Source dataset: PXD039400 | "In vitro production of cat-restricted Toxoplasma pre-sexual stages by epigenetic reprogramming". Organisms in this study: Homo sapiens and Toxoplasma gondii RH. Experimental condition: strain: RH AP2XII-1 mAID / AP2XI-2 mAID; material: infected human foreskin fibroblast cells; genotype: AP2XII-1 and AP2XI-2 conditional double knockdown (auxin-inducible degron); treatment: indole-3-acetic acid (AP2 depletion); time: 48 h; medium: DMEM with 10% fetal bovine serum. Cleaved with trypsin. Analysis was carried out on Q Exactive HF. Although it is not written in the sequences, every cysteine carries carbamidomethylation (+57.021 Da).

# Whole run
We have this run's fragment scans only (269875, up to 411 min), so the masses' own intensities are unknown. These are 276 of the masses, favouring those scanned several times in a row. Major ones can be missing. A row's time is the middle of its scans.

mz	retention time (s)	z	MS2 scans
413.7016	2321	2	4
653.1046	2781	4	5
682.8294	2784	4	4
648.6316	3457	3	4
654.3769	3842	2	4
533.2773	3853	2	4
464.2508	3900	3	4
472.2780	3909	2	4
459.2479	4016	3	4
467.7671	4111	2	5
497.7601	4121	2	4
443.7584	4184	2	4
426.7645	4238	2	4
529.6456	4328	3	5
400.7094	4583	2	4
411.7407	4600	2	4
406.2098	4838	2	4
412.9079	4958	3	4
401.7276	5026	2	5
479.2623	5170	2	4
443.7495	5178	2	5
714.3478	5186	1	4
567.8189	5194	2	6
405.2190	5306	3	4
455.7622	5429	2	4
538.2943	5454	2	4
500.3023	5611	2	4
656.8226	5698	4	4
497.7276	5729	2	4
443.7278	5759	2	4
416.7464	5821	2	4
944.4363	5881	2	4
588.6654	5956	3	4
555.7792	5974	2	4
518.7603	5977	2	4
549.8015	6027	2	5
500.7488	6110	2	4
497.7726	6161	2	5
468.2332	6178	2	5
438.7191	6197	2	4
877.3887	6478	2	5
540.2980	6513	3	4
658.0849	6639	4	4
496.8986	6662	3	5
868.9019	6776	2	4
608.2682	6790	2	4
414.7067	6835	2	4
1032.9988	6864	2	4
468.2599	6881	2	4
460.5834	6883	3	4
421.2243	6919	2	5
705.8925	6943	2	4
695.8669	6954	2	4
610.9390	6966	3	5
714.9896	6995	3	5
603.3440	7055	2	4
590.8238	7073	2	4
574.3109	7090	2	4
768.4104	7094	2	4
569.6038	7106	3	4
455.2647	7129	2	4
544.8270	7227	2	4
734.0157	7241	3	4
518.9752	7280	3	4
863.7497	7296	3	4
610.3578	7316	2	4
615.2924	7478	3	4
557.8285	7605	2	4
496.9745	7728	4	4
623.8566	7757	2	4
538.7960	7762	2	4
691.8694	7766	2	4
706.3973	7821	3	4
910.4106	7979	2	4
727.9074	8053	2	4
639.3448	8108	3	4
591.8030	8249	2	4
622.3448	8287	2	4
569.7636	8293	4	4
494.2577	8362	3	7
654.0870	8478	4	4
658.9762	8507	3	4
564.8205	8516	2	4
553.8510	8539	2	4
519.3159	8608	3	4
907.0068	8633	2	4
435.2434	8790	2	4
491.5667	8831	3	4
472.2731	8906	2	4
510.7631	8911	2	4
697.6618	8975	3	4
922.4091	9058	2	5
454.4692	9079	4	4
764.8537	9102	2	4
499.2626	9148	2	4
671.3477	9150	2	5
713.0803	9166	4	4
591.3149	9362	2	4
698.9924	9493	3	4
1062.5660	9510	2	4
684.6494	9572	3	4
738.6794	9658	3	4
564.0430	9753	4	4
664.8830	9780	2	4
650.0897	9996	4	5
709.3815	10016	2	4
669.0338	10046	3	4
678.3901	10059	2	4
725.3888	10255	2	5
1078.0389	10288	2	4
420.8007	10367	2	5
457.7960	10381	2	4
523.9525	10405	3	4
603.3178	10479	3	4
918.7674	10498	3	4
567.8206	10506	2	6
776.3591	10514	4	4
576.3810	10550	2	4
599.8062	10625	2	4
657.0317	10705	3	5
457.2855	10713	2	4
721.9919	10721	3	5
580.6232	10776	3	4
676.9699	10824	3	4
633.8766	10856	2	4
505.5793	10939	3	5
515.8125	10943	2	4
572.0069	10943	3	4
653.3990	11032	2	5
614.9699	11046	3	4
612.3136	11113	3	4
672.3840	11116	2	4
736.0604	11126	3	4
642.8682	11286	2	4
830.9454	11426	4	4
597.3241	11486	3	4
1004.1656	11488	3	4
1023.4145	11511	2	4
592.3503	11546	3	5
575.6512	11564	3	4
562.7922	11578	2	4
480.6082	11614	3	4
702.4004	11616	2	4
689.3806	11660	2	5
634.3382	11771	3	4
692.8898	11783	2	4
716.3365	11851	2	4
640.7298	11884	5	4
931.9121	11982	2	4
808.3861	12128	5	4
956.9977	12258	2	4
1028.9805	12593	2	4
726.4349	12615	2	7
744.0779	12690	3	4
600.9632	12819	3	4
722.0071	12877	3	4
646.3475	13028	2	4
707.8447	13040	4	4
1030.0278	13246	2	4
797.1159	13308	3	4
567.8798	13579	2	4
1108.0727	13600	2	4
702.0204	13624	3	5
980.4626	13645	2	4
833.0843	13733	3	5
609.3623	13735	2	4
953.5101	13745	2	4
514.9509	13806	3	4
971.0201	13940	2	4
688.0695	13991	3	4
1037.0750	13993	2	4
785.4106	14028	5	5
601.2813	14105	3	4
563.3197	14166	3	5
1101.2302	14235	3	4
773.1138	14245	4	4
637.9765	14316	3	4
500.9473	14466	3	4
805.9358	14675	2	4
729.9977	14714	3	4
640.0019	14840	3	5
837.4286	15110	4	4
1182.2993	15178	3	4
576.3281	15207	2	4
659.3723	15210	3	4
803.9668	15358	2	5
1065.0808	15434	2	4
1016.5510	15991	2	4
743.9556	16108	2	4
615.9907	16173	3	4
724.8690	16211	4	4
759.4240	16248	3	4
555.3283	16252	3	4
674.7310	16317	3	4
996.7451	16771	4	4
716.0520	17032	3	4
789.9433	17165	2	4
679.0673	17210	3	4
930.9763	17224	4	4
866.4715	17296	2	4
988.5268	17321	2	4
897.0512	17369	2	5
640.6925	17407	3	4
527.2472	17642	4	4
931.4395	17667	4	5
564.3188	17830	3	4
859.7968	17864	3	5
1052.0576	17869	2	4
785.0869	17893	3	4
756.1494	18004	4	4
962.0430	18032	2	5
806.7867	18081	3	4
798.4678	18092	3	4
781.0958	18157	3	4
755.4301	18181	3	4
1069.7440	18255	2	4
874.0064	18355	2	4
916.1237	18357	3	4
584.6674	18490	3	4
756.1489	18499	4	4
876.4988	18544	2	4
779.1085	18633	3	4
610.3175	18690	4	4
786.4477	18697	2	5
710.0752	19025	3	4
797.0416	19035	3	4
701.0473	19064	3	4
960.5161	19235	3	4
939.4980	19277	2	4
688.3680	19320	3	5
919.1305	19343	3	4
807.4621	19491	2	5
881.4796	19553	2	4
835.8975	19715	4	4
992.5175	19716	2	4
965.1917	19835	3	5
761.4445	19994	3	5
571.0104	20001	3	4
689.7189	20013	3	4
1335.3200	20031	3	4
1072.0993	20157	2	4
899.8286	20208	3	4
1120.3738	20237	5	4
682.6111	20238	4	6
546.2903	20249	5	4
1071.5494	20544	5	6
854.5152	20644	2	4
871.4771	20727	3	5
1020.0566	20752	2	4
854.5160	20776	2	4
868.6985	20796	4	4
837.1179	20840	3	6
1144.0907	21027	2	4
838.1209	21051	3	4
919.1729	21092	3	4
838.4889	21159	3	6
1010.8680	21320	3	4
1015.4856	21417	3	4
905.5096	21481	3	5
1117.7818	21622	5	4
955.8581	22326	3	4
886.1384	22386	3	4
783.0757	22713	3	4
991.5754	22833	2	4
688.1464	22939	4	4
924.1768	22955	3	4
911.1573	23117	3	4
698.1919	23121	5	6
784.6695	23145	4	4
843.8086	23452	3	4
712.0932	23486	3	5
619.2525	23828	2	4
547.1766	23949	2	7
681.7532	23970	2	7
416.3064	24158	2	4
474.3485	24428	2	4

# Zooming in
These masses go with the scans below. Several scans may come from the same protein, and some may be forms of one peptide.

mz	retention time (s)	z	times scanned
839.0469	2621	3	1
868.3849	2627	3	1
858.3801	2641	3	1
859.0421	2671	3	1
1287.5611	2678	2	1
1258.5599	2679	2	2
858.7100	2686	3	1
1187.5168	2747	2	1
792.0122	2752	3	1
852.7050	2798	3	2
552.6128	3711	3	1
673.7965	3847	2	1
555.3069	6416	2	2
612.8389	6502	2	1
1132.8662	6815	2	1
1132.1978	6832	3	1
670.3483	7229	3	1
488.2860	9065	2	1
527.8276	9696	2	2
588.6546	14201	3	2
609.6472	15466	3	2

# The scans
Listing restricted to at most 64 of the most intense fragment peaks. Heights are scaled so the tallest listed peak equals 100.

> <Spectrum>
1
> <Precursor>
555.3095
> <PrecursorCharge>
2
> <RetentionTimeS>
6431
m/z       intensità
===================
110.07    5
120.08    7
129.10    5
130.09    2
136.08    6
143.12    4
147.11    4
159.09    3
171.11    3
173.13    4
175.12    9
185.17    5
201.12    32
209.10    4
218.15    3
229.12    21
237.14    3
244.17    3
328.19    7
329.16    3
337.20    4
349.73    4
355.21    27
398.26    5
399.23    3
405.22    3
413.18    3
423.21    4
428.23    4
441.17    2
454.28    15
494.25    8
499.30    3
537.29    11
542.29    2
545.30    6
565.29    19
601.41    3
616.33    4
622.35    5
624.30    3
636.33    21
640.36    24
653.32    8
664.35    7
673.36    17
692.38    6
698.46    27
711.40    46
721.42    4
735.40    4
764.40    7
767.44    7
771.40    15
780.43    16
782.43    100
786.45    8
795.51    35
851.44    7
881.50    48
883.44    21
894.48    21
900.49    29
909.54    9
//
Candidate peptides:
1. DLVAAWVHAK - 99%
Fragment ions: 782.43 (y_7), 881.50 (y_8), 711.40 (y_6), 201.12 (a_2), 355.21 (y_3), 640.36 (y_5), 229.12 (b_2), 454.28 (y_4), 494.25 (int AWVH), 328.19 (b_3), 129.10 (y_1-H2O), 110.07 (imm H), 143.12 (int VA-CO), 423.21 (int WVH), 147.11 (y_1), 428.23 (int VAAW), 209.10 (int HA), 337.20 (y_3-H2O), 399.23 (b_4), 329.16 (int AAW), 218.15 (y_2), 159.09 (imm W), 171.11 (int VA), 237.14 (int VH), 130.09 (y_1-NH3)

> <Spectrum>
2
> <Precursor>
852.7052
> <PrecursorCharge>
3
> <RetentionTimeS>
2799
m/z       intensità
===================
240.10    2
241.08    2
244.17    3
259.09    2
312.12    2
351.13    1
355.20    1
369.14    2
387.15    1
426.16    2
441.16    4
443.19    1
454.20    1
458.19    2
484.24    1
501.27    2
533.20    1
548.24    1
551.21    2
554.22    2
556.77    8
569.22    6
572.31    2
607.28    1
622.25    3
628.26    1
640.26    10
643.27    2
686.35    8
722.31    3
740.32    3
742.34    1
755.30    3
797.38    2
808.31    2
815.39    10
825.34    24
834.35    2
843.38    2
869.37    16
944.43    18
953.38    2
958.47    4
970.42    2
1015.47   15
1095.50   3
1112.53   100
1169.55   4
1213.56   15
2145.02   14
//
Candidate peptides:
1. [Gln->pyro-Glu]-QAEEQANASQSSETPAEENAQEPK - 99%
Fragment ions: 1112.53 (y_10), 825.34 (b_8), 944.43 (y_8), 1015.47 (y_9), 1213.56 (y_11), 815.39 (y_7), 640.26 (b_6), 686.35 (y_6), 556.77 (y_10++), 569.22 (b_5), 441.16 (b_4), 1095.50 (y_10-NH3), 622.25 (b_6-H2O), 244.17 (y_2), 312.12 (b_3), 259.09 (int EE), 241.08 (int EE-H2O), 808.31 (b_8-NH3), 551.21 (b_5-H2O), 797.38 (y_7-H2O), 501.27 (y_4), 369.14 (int EEQ-H2O), 458.19 (int AEEQ), 387.15 (int EEQ), 355.20 (y_3-H2O), 607.28 (y_11++), 484.24 (y_4-NH3)

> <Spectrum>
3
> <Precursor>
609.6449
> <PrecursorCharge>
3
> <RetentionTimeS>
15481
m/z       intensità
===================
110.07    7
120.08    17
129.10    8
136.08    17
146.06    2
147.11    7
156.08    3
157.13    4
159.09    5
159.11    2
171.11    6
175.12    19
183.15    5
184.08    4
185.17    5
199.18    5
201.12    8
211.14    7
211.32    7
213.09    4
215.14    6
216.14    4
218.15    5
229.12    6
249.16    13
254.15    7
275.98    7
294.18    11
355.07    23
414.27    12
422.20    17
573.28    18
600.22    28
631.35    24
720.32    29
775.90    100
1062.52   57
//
Candidate peptides:
1. LDLM[Oxidation]YLTGWSHYLAK - 75%
Fragment ions: 1062.52 (y_9), 631.35 (y_5), 136.08 (imm Y), 201.12 (a_2), 129.10 (y_1-H2O), 147.11 (y_1), 110.07 (imm H), 229.12 (b_2), 159.09 (imm W), 218.15 (y_2)

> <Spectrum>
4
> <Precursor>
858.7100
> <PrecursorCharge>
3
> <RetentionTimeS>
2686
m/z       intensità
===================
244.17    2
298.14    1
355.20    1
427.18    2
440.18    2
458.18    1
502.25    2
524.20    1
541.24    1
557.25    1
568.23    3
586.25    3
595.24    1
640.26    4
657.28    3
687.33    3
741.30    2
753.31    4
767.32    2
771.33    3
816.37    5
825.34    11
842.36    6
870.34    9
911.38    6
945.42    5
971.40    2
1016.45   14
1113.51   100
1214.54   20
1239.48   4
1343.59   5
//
Candidate peptides:
1. QAEEQANASQSSETPAEENAEEPK - 99%
Fragment ions: 1113.51 (y_10), 1214.54 (y_11), 1016.45 (y_9), 825.34 (b_8-NH3), 842.36 (b_8), 911.38 (b_9-H2O), 1343.59 (y_12), 945.42 (y_8), 816.37 (y_7), 753.31 (b_7-H2O), 640.26 (b_6-NH3), 687.33 (y_6), 657.28 (b_6), 568.23 (b_5-H2O), 771.33 (b_7), 586.25 (b_5), 244.17 (y_2), 440.18 (b_4-H2O), 502.25 (y_4), 427.18 (int PAEE), 557.25 (y_10++), 298.14 (int PAE), 355.20 (y_3-H2O), 458.18 (b_4)

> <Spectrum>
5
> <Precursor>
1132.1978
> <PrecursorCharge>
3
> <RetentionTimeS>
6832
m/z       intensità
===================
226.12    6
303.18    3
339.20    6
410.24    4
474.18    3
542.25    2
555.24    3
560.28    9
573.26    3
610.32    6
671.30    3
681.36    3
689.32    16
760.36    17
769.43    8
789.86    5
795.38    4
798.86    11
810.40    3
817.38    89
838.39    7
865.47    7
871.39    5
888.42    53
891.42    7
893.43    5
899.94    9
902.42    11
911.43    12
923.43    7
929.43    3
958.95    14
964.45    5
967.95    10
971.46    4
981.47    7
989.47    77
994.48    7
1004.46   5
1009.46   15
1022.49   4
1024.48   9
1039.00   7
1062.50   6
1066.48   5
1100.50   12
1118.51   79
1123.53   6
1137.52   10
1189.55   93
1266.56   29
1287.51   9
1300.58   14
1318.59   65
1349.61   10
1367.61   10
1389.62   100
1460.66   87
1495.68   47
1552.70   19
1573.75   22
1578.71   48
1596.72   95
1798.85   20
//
Candidate peptides:
1. DATGEVGELHGAETQTPQLAAEAETAGAEQEAGR - 99%
Fragment ions: 1389.62 (y_14), 1596.72 (b_16), 1189.55 (y_12), 817.38 (y_8), 1460.66 (y_15), 1118.51 (y_11), 989.47 (y_10), 1318.59 (y_13), 888.42 (y_9), 1578.71 (b_16-H2O), 1495.68 (b_15), 1266.56 (b_13), 1573.75 (y_16), 1798.85 (y_18), 760.36 (y_7), 689.32 (y_6), 1009.46 (b_10), 1300.58 (y_13-H2O), 958.95 (b_19-H2O++), 911.43 (b_18++), 1100.50 (y_11-H2O), 798.86 (b_16++), 902.42 (b_18-H2O++), 1349.61 (b_14-H2O), 1137.52 (b_12), 967.95 (b_19++), 1367.61 (b_14), 560.28 (y_5), 899.94 (y_18++), 994.48 (b_20-H2O++), 891.42 (y_18-NH3++), 838.39 (b_17-H2O++), 1039.00 (b_21++), 339.20 (int PQL), 610.32 (int PQLAAE), 226.12 (int PQ), 1066.48 (b_11), 789.86 (b_16-H2O++), 871.39 (y_9-NH3), 410.24 (int PQLA), 971.46 (y_10-H2O), 474.18 (b_5), 573.26 (b_6), 671.30 (y_6-H2O), 303.18 (y_3), 555.24 (b_6-H2O)

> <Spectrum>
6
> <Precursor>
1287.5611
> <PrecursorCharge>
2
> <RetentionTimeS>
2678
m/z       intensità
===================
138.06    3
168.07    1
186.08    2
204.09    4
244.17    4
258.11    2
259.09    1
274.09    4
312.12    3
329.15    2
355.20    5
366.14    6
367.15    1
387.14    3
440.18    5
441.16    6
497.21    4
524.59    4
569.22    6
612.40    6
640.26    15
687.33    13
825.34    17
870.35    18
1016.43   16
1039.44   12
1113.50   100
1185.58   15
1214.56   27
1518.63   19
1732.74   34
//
The same neutral mass as scan 4, at another charge and at about the same time. Shared peaks include that scan's y_2, y_6, y_10 and y_11.
Candidate peptides:
1. QAEEQANASQSSETPAEENAEEPK - 85%
Fragment ions: 1113.50 (y_10), 1732.74 (y_16), 1214.56 (y_11), 825.34 (b_8-NH3), 640.26 (b_6-NH3), 687.33 (y_6), 1039.44 (b_10-H2O), 441.16 (b_4-NH3), 569.22 (b_5-NH3), 440.18 (b_4-H2O), 355.20 (y_3-H2O), 244.17 (y_2), 312.12 (b_3-NH3), 329.15 (b_3), 258.11 (int EQ), 259.09 (int EE)

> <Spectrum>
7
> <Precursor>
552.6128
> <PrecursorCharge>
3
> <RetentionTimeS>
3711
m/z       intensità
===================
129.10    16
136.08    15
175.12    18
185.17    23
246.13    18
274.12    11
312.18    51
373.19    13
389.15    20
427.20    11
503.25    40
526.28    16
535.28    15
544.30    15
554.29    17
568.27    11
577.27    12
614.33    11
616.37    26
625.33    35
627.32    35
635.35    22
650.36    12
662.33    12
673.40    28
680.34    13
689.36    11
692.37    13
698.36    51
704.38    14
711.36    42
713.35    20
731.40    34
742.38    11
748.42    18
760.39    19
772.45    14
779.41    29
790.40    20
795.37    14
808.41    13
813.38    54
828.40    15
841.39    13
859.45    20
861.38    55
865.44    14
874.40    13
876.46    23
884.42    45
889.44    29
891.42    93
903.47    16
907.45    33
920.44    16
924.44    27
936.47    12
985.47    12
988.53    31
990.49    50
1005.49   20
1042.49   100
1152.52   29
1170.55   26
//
Candidate peptides:
1. VLCLQGTADATVDHR - 99%
Fragment ions: 1042.49 (y_10), 813.38 (y_7), 312.18 (y_2), 698.36 (y_6), 884.42 (y_8), 627.32 (y_5), 1170.55 (y_11), 185.17 (a_2), 175.12 (y_1), 526.28 (y_4), 795.37 (y_7-H2O), 373.19 (b_3), 680.34 (y_6-H2O), 577.27 (y_11-NH3++), 985.47 (y_9), 427.20 (y_3), 614.33 (b_5)

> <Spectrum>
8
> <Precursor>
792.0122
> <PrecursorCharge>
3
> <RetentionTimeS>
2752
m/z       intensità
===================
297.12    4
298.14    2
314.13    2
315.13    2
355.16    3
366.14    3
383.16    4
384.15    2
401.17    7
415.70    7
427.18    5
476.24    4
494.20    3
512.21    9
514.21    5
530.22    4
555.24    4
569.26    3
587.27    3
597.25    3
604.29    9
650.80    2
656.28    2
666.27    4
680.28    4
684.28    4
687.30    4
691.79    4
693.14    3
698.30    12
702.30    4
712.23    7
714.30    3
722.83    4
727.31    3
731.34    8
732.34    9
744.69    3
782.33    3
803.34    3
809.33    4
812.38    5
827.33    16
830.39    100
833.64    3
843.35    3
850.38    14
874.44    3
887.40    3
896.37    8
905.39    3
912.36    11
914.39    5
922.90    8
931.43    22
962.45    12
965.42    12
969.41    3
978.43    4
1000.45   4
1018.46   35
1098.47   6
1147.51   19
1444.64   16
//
Candidate peptides:
1. ENASQPSESPAEESTPEQAEEK - 99%
Fragment ions: 830.39 (y_7), 1018.46 (y_9), 931.43 (y_8), 1147.51 (y_10), 1444.64 (y_13), 912.36 (b_9-H2O), 512.21 (b_5-H2O), 604.29 (y_5), 922.90 (y_17++), 415.70 (y_7++), 401.17 (int PSES), 1098.47 (b_11), 812.38 (y_7-H2O), 427.18 (int PAEE), 514.21 (int PAEES), 914.39 (y_17-NH3++), 1000.45 (y_9-H2O), 687.30 (y_19+++), 530.22 (b_5), 476.24 (y_4), 297.12 (b_3-H2O), 684.28 (int PEQAEE), 978.43 (y_18-NH3++), 555.24 (int PEQAE), 722.83 (y_13++), 355.16 (int PEQ), 843.35 (b_8), 569.26 (int PSESPA), 714.30 (b_7), 587.27 (y_5-NH3), 315.13 (b_3), 314.13 (int PSE), 384.15 (b_4-H2O)

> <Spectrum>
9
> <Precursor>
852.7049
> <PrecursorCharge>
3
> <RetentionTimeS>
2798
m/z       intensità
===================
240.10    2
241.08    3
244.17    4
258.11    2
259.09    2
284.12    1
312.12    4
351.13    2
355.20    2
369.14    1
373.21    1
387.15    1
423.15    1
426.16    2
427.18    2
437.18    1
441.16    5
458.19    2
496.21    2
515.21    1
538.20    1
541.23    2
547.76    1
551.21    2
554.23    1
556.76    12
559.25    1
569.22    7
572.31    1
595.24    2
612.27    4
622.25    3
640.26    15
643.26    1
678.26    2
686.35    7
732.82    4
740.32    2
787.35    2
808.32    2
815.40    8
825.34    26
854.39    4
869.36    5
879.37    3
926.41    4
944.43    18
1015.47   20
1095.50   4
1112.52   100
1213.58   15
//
Same precursor as scan 2 and at about the same time. Shared peaks include that scan's y_2, y_6, y_7, y_8, y_9, y_10, y_10++ and y_11.
Candidate peptides:
1. [Gln->pyro-Glu]-QAEEQANASQSSETPAEENAQEPK - 99%
Fragment ions: 1112.52 (y_10), 825.34 (b_8), 1015.47 (y_9), 944.43 (y_8), 640.26 (b_6), 1213.58 (y_11), 556.76 (y_10++), 815.40 (y_7), 569.22 (b_5), 686.35 (y_6), 441.16 (b_4), 1095.50 (y_10-NH3), 312.12 (b_3), 926.41 (y_8-H2O), 612.27 (a_6), 244.17 (y_2), 241.08 (int EE-H2O), 622.25 (b_6-H2O), 808.32 (b_8-NH3), 551.21 (b_5-H2O), 355.20 (y_3-H2O), 240.10 (int EQ-H2O), 258.11 (int EQ), 541.23 (a_5), 259.09 (int EE), 427.18 (int PAEE), 458.19 (int AEEQ), 373.21 (y_3), 387.15 (int EEQ), 547.76 (y_10-H2O++), 572.31 (y_5), 369.14 (int EEQ-H2O), 284.12 (a_3), 423.15 (b_4-H2O)

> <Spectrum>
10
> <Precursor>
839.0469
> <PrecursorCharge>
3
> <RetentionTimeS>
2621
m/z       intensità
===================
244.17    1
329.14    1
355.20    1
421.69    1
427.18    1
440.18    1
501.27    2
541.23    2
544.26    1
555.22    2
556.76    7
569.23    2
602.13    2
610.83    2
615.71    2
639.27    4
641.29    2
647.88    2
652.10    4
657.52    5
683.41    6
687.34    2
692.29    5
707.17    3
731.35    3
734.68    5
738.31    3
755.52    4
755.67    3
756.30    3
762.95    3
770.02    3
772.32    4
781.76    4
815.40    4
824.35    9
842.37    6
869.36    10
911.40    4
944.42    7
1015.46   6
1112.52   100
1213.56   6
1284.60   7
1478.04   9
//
Candidate peptides:
1. QAEEQANASQSSATPAEENAQEPK - 90%
Fragment ions: 1112.52 (y_10), 824.35 (b_8-H2O), 1284.60 (y_12), 556.76 (y_10++), 944.42 (y_8), 1213.56 (y_11), 842.37 (b_8), 1015.46 (y_9), 911.40 (b_9-H2O), 815.40 (y_7), 639.27 (b_6-H2O), 569.23 (b_5-NH3), 541.23 (int PAEEN), 501.27 (y_4), 355.20 (y_3-H2O), 427.18 (int PAEE), 244.17 (y_2), 440.18 (b_4-H2O), 329.14 (b_3)

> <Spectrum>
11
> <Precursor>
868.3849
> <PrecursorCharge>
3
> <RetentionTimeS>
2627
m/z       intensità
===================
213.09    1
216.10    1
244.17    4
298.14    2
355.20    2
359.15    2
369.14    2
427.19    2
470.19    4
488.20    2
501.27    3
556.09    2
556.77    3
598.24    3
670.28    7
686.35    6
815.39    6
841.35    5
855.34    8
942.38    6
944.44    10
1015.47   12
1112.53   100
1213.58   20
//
Candidate peptides:
1. QTEEQANASQSSETPAEENAQEPK - 90%
Fragment ions: 1112.53 (y_10), 1213.58 (y_11), 1015.47 (y_9), 944.44 (y_8), 855.34 (b_8-NH3), 670.28 (b_6-NH3), 942.38 (b_9-NH3), 815.39 (y_7), 686.35 (y_6), 244.17 (y_2), 470.19 (b_4-H2O), 598.24 (b_5-H2O), 501.27 (y_4), 556.77 (y_10++), 427.19 (int PAEE), 488.20 (b_4), 355.20 (y_3-H2O), 298.14 (int PAE), 359.15 (b_3), 213.09 (b_2-NH3), 216.10 (int SQ)

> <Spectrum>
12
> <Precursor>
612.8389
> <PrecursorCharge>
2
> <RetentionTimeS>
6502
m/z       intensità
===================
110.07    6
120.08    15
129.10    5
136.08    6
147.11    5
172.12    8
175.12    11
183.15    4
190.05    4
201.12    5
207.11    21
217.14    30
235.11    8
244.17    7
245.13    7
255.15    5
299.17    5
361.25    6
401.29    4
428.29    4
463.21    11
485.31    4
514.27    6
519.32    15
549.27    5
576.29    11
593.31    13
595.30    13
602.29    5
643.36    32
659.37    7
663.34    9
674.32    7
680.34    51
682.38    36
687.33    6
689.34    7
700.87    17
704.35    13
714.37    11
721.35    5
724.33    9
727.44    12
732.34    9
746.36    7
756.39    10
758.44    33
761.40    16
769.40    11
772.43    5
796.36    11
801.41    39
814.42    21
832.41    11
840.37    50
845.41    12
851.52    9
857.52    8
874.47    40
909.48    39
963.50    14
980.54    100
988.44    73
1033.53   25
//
Candidate peptides:
1. MIANLYSATLK - 99%
Fragment ions: 980.54 (y_9), 682.38 (y_6), 217.14 (a_2), 519.32 (y_5), 245.13 (b_2), 689.34 (b_6-NH3), 361.25 (y_3), 136.08 (imm Y), 129.10 (y_1-H2O), 147.11 (y_1), 299.17 (int IAN)

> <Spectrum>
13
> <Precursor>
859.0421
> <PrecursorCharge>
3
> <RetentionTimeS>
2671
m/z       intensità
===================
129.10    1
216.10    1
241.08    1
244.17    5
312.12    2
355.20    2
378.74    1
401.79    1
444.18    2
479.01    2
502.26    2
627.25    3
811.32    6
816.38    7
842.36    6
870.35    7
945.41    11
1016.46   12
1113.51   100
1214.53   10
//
Candidate peptides:
1. QAEEQANASQSSETPAEENAEEPK picked at isotope +1 - 80%
Fragment ions: 1113.51 (y_10), 1016.46 (y_9), 945.41 (y_8), 1214.53 (y_23-H2O++), 816.38 (y_7), 842.36 (b_8), 244.17 (y_2), 502.26 (y_4), 312.12 (b_3-NH3), 355.20 (y_3-H2O), 129.10 (y_1-H2O), 216.10 (int SQ)

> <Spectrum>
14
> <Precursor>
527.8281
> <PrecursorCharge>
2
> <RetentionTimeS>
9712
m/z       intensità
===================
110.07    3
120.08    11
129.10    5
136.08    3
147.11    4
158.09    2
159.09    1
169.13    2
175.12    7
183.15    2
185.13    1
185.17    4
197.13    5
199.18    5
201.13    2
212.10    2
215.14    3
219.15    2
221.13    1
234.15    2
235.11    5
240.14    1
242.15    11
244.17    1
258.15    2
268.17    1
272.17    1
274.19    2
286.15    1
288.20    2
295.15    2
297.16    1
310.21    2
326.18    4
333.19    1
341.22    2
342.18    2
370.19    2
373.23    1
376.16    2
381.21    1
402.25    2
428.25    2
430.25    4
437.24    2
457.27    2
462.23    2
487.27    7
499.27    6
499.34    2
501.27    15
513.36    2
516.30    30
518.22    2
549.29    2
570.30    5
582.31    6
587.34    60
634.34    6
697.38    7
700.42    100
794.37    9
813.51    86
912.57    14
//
Candidate peptides:
1. AAVLLAPMLR - 99%
Fragment ions: 700.42 (y_6), 813.51 (y_7), 587.34 (y_5), 516.30 (y_4), 912.57 (y_8), 242.15 (b_3), 175.12 (y_1), 499.27 (y_4-NH3), 570.30 (y_5-NH3), 288.20 (y_2), 158.09 (y_1-NH3), 185.13 (int LA)

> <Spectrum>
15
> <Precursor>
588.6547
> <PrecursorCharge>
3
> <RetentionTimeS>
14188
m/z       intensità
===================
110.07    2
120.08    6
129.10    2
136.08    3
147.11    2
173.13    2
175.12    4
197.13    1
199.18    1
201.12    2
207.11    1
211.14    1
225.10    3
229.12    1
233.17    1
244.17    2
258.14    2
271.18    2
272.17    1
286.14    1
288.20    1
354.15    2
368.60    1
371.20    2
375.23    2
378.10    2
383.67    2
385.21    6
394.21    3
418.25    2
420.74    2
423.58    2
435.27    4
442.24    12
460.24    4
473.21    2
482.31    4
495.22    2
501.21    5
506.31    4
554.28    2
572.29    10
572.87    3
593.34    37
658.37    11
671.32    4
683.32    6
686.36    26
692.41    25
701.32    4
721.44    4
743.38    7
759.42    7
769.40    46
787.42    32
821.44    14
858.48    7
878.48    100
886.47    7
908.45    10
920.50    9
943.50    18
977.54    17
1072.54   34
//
Candidate peptides:
1. RIDGPFTVGEVSAFLR - 99%
Fragment ions: 878.48 (y_8), 769.40 (b_7-H2O), 593.34 (y_5), 1072.54 (b_10), 787.42 (b_7), 686.36 (b_6), 692.41 (y_6), 943.50 (b_9), 977.54 (y_9), 821.44 (y_7), 442.24 (b_4), 658.37 (a_6), 759.42 (a_7), 858.48 (a_8), 886.47 (b_8), 120.08 (imm F), 385.21 (b_3), 506.31 (y_4), 175.12 (y_1), 435.27 (y_3), 394.21 (b_7++), 271.18 (y_2-NH3), 258.14 (int TVG), 173.13 (int TV-CO), 418.25 (y_3-NH3), 201.12 (int TV), 229.12 (int ID), 286.14 (int IDG), 288.20 (y_2)

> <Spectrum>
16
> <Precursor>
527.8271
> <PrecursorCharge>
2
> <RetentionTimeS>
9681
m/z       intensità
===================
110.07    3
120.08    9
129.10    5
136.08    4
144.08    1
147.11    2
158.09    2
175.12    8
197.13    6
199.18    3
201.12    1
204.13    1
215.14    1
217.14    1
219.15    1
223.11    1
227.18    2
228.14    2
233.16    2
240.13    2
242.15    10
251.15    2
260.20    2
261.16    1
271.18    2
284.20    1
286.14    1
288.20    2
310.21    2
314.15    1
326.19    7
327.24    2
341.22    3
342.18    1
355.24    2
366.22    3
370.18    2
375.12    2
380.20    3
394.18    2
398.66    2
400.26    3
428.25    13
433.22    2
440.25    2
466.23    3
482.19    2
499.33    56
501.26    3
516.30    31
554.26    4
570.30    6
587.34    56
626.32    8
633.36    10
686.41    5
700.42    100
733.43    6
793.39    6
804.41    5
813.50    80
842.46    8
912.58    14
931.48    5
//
Same precursor as scan 14. Recurring here: that scan's b_3, y_1, y_2, y_4, y_5, y_6, y_7 and y_8.
Candidate peptides:
1. AAVLLAPMLR - 99%
Fragment ions: 700.42 (y_6), 813.50 (y_7), 587.34 (y_5), 516.30 (y_4), 912.58 (y_8), 242.15 (b_3), 175.12 (y_1), 570.30 (y_5-NH3), 199.18 (int LL-CO), 355.24 (b_4), 271.18 (y_2-NH3), 327.24 (a_4), 227.18 (int LL), 288.20 (y_2), 158.09 (y_1-NH3), 342.18 (int PML), 284.20 (int AVL)

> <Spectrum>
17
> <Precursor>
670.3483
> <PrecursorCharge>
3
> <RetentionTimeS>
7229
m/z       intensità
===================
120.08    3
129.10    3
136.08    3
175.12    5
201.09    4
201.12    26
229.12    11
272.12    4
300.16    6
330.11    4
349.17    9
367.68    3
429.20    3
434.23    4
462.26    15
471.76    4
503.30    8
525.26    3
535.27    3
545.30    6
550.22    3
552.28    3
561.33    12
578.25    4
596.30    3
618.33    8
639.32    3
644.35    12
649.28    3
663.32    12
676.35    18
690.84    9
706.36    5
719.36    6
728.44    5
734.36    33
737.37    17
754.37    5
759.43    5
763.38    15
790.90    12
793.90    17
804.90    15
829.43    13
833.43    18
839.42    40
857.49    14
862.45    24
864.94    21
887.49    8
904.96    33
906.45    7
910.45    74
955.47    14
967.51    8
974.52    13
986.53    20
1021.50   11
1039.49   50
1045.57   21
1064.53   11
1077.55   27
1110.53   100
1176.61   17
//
Candidate peptides:
1. HQPTAQAVVSQVDTLTGEK - 90%
Fragment ions: 734.36 (b_7), 1077.55 (y_10), 862.45 (y_8), 833.43 (b_8), 1176.61 (y_11), 763.38 (y_7), 663.32 (b_6), 706.36 (a_7), 434.23 (y_4), 367.68 (b_7++), 129.10 (y_1-H2O), 535.27 (b_5)

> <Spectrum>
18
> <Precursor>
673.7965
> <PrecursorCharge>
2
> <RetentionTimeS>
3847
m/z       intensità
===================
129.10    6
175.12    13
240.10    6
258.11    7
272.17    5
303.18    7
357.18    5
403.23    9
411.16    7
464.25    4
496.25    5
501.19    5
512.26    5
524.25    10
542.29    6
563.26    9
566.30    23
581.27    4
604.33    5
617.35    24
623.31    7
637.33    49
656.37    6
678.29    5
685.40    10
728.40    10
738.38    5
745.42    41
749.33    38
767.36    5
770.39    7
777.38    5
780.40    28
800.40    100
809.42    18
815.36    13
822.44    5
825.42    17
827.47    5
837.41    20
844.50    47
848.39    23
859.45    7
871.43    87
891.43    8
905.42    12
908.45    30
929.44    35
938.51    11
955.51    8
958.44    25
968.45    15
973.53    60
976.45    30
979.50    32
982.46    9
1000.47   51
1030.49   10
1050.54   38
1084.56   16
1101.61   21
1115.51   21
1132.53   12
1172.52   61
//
Candidate peptides:
1. SSGDEAYAYLDR - 99%
Fragment ions: 800.40 (y_6), 871.43 (y_7), 1172.52 (y_10), 1000.47 (y_8), 637.33 (y_5), 566.30 (y_4), 1115.51 (y_9), 175.12 (y_1), 403.23 (y_3), 982.46 (y_8-H2O)
Likely interfering peptide: DGAQEVQTVIER, charge 2, m/z 672.84; its peaks: 501.19 (b_5), 745.42 (y_6), 844.50 (y_7), 973.53 (y_8)

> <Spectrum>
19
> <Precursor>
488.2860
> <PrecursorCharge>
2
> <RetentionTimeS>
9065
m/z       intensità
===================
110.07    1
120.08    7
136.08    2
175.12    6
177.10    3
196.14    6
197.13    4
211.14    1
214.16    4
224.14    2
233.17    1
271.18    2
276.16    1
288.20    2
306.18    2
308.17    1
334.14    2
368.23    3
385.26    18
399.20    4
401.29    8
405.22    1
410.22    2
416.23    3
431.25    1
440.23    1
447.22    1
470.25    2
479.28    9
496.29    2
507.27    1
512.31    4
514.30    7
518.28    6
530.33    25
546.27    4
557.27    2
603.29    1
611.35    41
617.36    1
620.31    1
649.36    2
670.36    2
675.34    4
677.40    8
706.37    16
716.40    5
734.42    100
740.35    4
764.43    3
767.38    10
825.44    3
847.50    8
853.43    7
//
Candidate peptides:
1. QIGFELLR - 99%
Fragment ions: 734.42 (y_6), 530.33 (y_4), 479.28 (p-H2O++), 677.40 (y_5), 847.50 (y_7), 401.29 (y_3), 120.08 (imm F), 175.12 (y_1), 716.40 (y_6-H2O), 214.16 (a_2), 288.20 (y_2), 670.36 (b_6-H2O), 557.27 (b_5-H2O), 271.18 (a_3), 334.14 (int GFE), 224.14 (b_2-H2O), 447.22 (int IGFE)
Likely interfering peptide: IGHPPFGFPEPLR, charge 3, m/z 488.60; its peaks: 308.17 (b_3), 385.26 (y_3), 405.22 (b_4), 514.30 (y_4), 611.35 (y_5), 706.37 (b_7), 853.43 (b_8)

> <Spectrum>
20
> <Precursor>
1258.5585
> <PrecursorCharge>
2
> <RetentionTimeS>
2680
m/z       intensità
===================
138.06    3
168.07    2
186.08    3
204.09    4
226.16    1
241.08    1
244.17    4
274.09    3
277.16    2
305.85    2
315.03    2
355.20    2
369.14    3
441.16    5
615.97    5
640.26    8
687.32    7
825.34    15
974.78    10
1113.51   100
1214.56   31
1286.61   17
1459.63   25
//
Candidate peptides:
1. QAEEQANASQSSATPAEENAEEPK - 60%
Fragment ions: 1113.51 (y_10), 1214.56 (y_11), 1459.63 (y_14), 825.34 (b_8-NH3), 640.26 (b_6-NH3), 687.32 (y_6), 441.16 (b_4-NH3), 244.17 (y_2), 355.20 (y_3-H2O), 226.16 (y_2-H2O)

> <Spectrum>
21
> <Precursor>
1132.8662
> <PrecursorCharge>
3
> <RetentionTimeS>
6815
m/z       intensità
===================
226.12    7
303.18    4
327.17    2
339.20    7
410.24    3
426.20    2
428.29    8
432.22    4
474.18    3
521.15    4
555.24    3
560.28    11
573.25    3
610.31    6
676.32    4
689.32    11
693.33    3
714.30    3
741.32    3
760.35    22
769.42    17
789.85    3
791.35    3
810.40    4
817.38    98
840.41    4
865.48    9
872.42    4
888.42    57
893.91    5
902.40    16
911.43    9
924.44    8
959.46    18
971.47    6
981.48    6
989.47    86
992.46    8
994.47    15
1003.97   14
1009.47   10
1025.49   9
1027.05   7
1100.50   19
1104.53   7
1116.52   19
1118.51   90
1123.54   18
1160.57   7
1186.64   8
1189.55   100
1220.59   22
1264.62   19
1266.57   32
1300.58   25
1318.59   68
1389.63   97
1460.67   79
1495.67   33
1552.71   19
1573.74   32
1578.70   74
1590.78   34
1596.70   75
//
Candidate peptides:
1. DATGEVGELHGAETQTPQLAAEAETAGAEQEAGR picked at isotope +2 - 98%
Fragment ions: 1189.55 (y_12), 817.38 (y_8), 1389.63 (y_14), 1118.51 (y_11), 989.47 (y_10), 1460.67 (y_15), 1596.70 (b_16), 1578.70 (b_16-H2O), 1318.59 (y_13), 888.42 (y_9), 1495.67 (b_15), 1573.74 (y_16), 1266.57 (b_13), 1300.58 (y_13-H2O), 760.35 (y_7), 1100.50 (y_11-H2O), 959.46 (b_19-NH3++), 902.40 (b_18-H2O++), 994.47 (b_20-H2O++), 689.32 (y_6), 560.28 (y_5), 1009.47 (b_10), 911.43 (b_18++), 226.12 (int PQ), 339.20 (int PQL), 971.47 (y_10-H2O), 872.42 (b_9), 303.18 (y_3), 432.22 (y_4), 573.25 (b_6), 789.85 (b_16-H2O++), 555.24 (b_6-H2O), 474.18 (b_5), 741.32 (b_8-H2O), 410.24 (int PQLA), 327.17 (int QTP)

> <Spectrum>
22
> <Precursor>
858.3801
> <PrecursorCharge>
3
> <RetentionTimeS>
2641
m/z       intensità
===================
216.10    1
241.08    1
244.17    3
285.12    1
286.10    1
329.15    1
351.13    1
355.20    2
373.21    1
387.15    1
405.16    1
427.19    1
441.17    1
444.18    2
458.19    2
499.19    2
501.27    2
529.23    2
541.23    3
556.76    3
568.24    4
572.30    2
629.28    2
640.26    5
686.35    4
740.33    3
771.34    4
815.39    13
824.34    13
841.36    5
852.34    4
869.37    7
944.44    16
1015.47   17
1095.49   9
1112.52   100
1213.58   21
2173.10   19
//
Relative to scan 2, this peptide measures about 17.02 Da heavier. Shared peaks include scan 2's y_4, y_6, y_7, y_8, y_9, y_10, y_10++ and y_11. Moved by the same mass: that scan's b_3 to 329.15, b_4 to 458.19.
Candidate peptides:
1. QAEEQANASQSSETPAEENAQEPK - 99%
Fragment ions: 1112.52 (y_10), 1213.58 (y_11), 1015.47 (y_9), 944.44 (y_8), 815.39 (y_7), 1095.49 (y_10-NH3), 640.26 (b_6-NH3), 771.34 (b_7), 568.24 (b_5-H2O), 686.35 (y_6), 244.17 (y_2), 556.76 (y_10++), 541.23 (int PAEEN), 572.30 (y_5), 355.20 (y_3-H2O), 501.27 (y_4), 458.19 (b_4), 441.17 (b_4-NH3), 216.10 (int SQ), 373.21 (y_3), 329.15 (b_3), 387.15 (int EEQ)

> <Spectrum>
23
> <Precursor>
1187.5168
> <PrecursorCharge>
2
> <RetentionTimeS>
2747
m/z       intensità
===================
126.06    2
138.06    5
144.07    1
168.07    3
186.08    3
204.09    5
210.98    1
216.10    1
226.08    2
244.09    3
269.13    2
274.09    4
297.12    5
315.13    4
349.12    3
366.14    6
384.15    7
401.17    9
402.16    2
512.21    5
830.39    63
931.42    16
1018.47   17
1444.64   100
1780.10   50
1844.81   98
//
The same neutral mass as scan 8, at another charge and at about the same time. The peaks in common include that scan's b_3, y_7, y_8, y_9 and y_13.
Candidate peptides:
1. ENASQPSESPAEESTPEQAEEK - 90%
Fragment ions: 1444.64 (y_13), 1844.81 (y_17), 830.39 (y_7), 1018.47 (y_9), 931.42 (y_8), 401.17 (int PSES), 384.15 (b_4-H2O), 512.21 (b_5-H2O), 297.12 (b_3-H2O), 315.13 (b_3), 244.09 (b_2), 402.16 (b_4), 226.08 (b_2-H2O), 216.10 (a_2)

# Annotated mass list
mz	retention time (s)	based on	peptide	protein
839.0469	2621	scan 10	QAEEQANASQSSATPAEENAQEPK	Rhoptry neck protein RON9 (A0A7J6JWH1)
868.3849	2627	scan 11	QTEEQANASQSSETPAEENAQEPK	Rhoptry neck protein RON9 (A0A7J6JWH1)
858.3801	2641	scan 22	QAEEQANASQSSETPAEENAQEPK	Rhoptry neck protein RON9 (A0A7J6JWH1)
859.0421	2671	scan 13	QAEEQANASQSSETPAEENAEEPK picked at isotope +1 (uncertain)	Rhoptry neck protein RON9 (A0A7J6JWH1), if the peptide is right
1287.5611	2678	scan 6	QAEEQANASQSSETPAEENAEEPK	Rhoptry neck protein RON9 (A0A7J6JWH1)
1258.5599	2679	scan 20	QAEEQANASQSSATPAEENAEEPK (uncertain)	Rhoptry neck protein RON9 (A0A7J6JWH1), if the peptide is right
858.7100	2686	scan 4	QAEEQANASQSSETPAEENAEEPK	Rhoptry neck protein RON9 (A0A7J6JWH1)
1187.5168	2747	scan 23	ENASQPSESPAEESTPEQAEEK	Rhoptry neck protein RON9 (A0A7J6JWH1)
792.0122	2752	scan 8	ENASQPSESPAEESTPEQAEEK	Rhoptry neck protein RON9 (A0A7J6JWH1)
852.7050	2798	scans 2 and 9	[Gln->pyro-Glu]-QAEEQANASQSSETPAEENAQEPK	Rhoptry neck protein RON9 (A0A7J6JWH1)
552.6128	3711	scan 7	VLCLQGTADATVDHR	Acylglycerol lipase, putative (B6KR46)
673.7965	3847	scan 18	SSGDEAYAYLDR	Acylglycerol lipase, putative (B6KR46)
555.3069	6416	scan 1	DLVAAWVHAK	Acylglycerol lipase, putative (B6KR46)
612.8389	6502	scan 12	MIANLYSATLK	Acylglycerol lipase, putative (B6KR46)
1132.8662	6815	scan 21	DATGEVGELHGAETQTPQLAAEAETAGAEQEAGR picked at isotope +2	Rhoptry neck protein RON9 (A0A7J6JWH1)
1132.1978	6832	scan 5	DATGEVGELHGAETQTPQLAAEAETAGAEQEAGR	Rhoptry neck protein RON9 (A0A7J6JWH1)
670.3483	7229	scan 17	HQPTAQAVVSQVDTLTGEK	Acylglycerol lipase, putative (B6KR46)
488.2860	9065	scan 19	QIGFELLR	Acylglycerol lipase, putative (B6KR46)
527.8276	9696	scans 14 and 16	AAVLLAPMLR	Acylglycerol lipase, putative (B6KR46)
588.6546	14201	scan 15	RIDGPFTVGEVSAFLR	Rhoptry neck protein RON9 (A0A7J6JWH1)
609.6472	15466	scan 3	LDLM[Oxidation]YLTGWSHYLAK (uncertain)	Acylglycerol lipase, putative (B6KR46), if the peptide is right

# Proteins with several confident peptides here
- Scans 1, 7, 12, 14, 16, 17, 18 and 19: 7 peptides of Acylglycerol lipase, putative (BN1205_106660, B6KR46, Toxoplasma gondii). These scans cover residues 226-244, 358-367, 397-408, 425-435, 449-463 and 490-507 of its 594 residues. Scan 3 may belong here too.
- Scans 2, 4, 5, 6, 8, 9, 10, 11, 15, 21, 22 and 23: 7 peptides of Rhoptry neck protein RON9 (TGRH88_048500, A0A7J6JWH1, Toxoplasma gondii). These scans cover residues 379-402, 523-546, 571-594, 715-738, 792-813, 923-956 and 1003-1018 of its 1434 residues. Scans 13 and 20 may belong here too.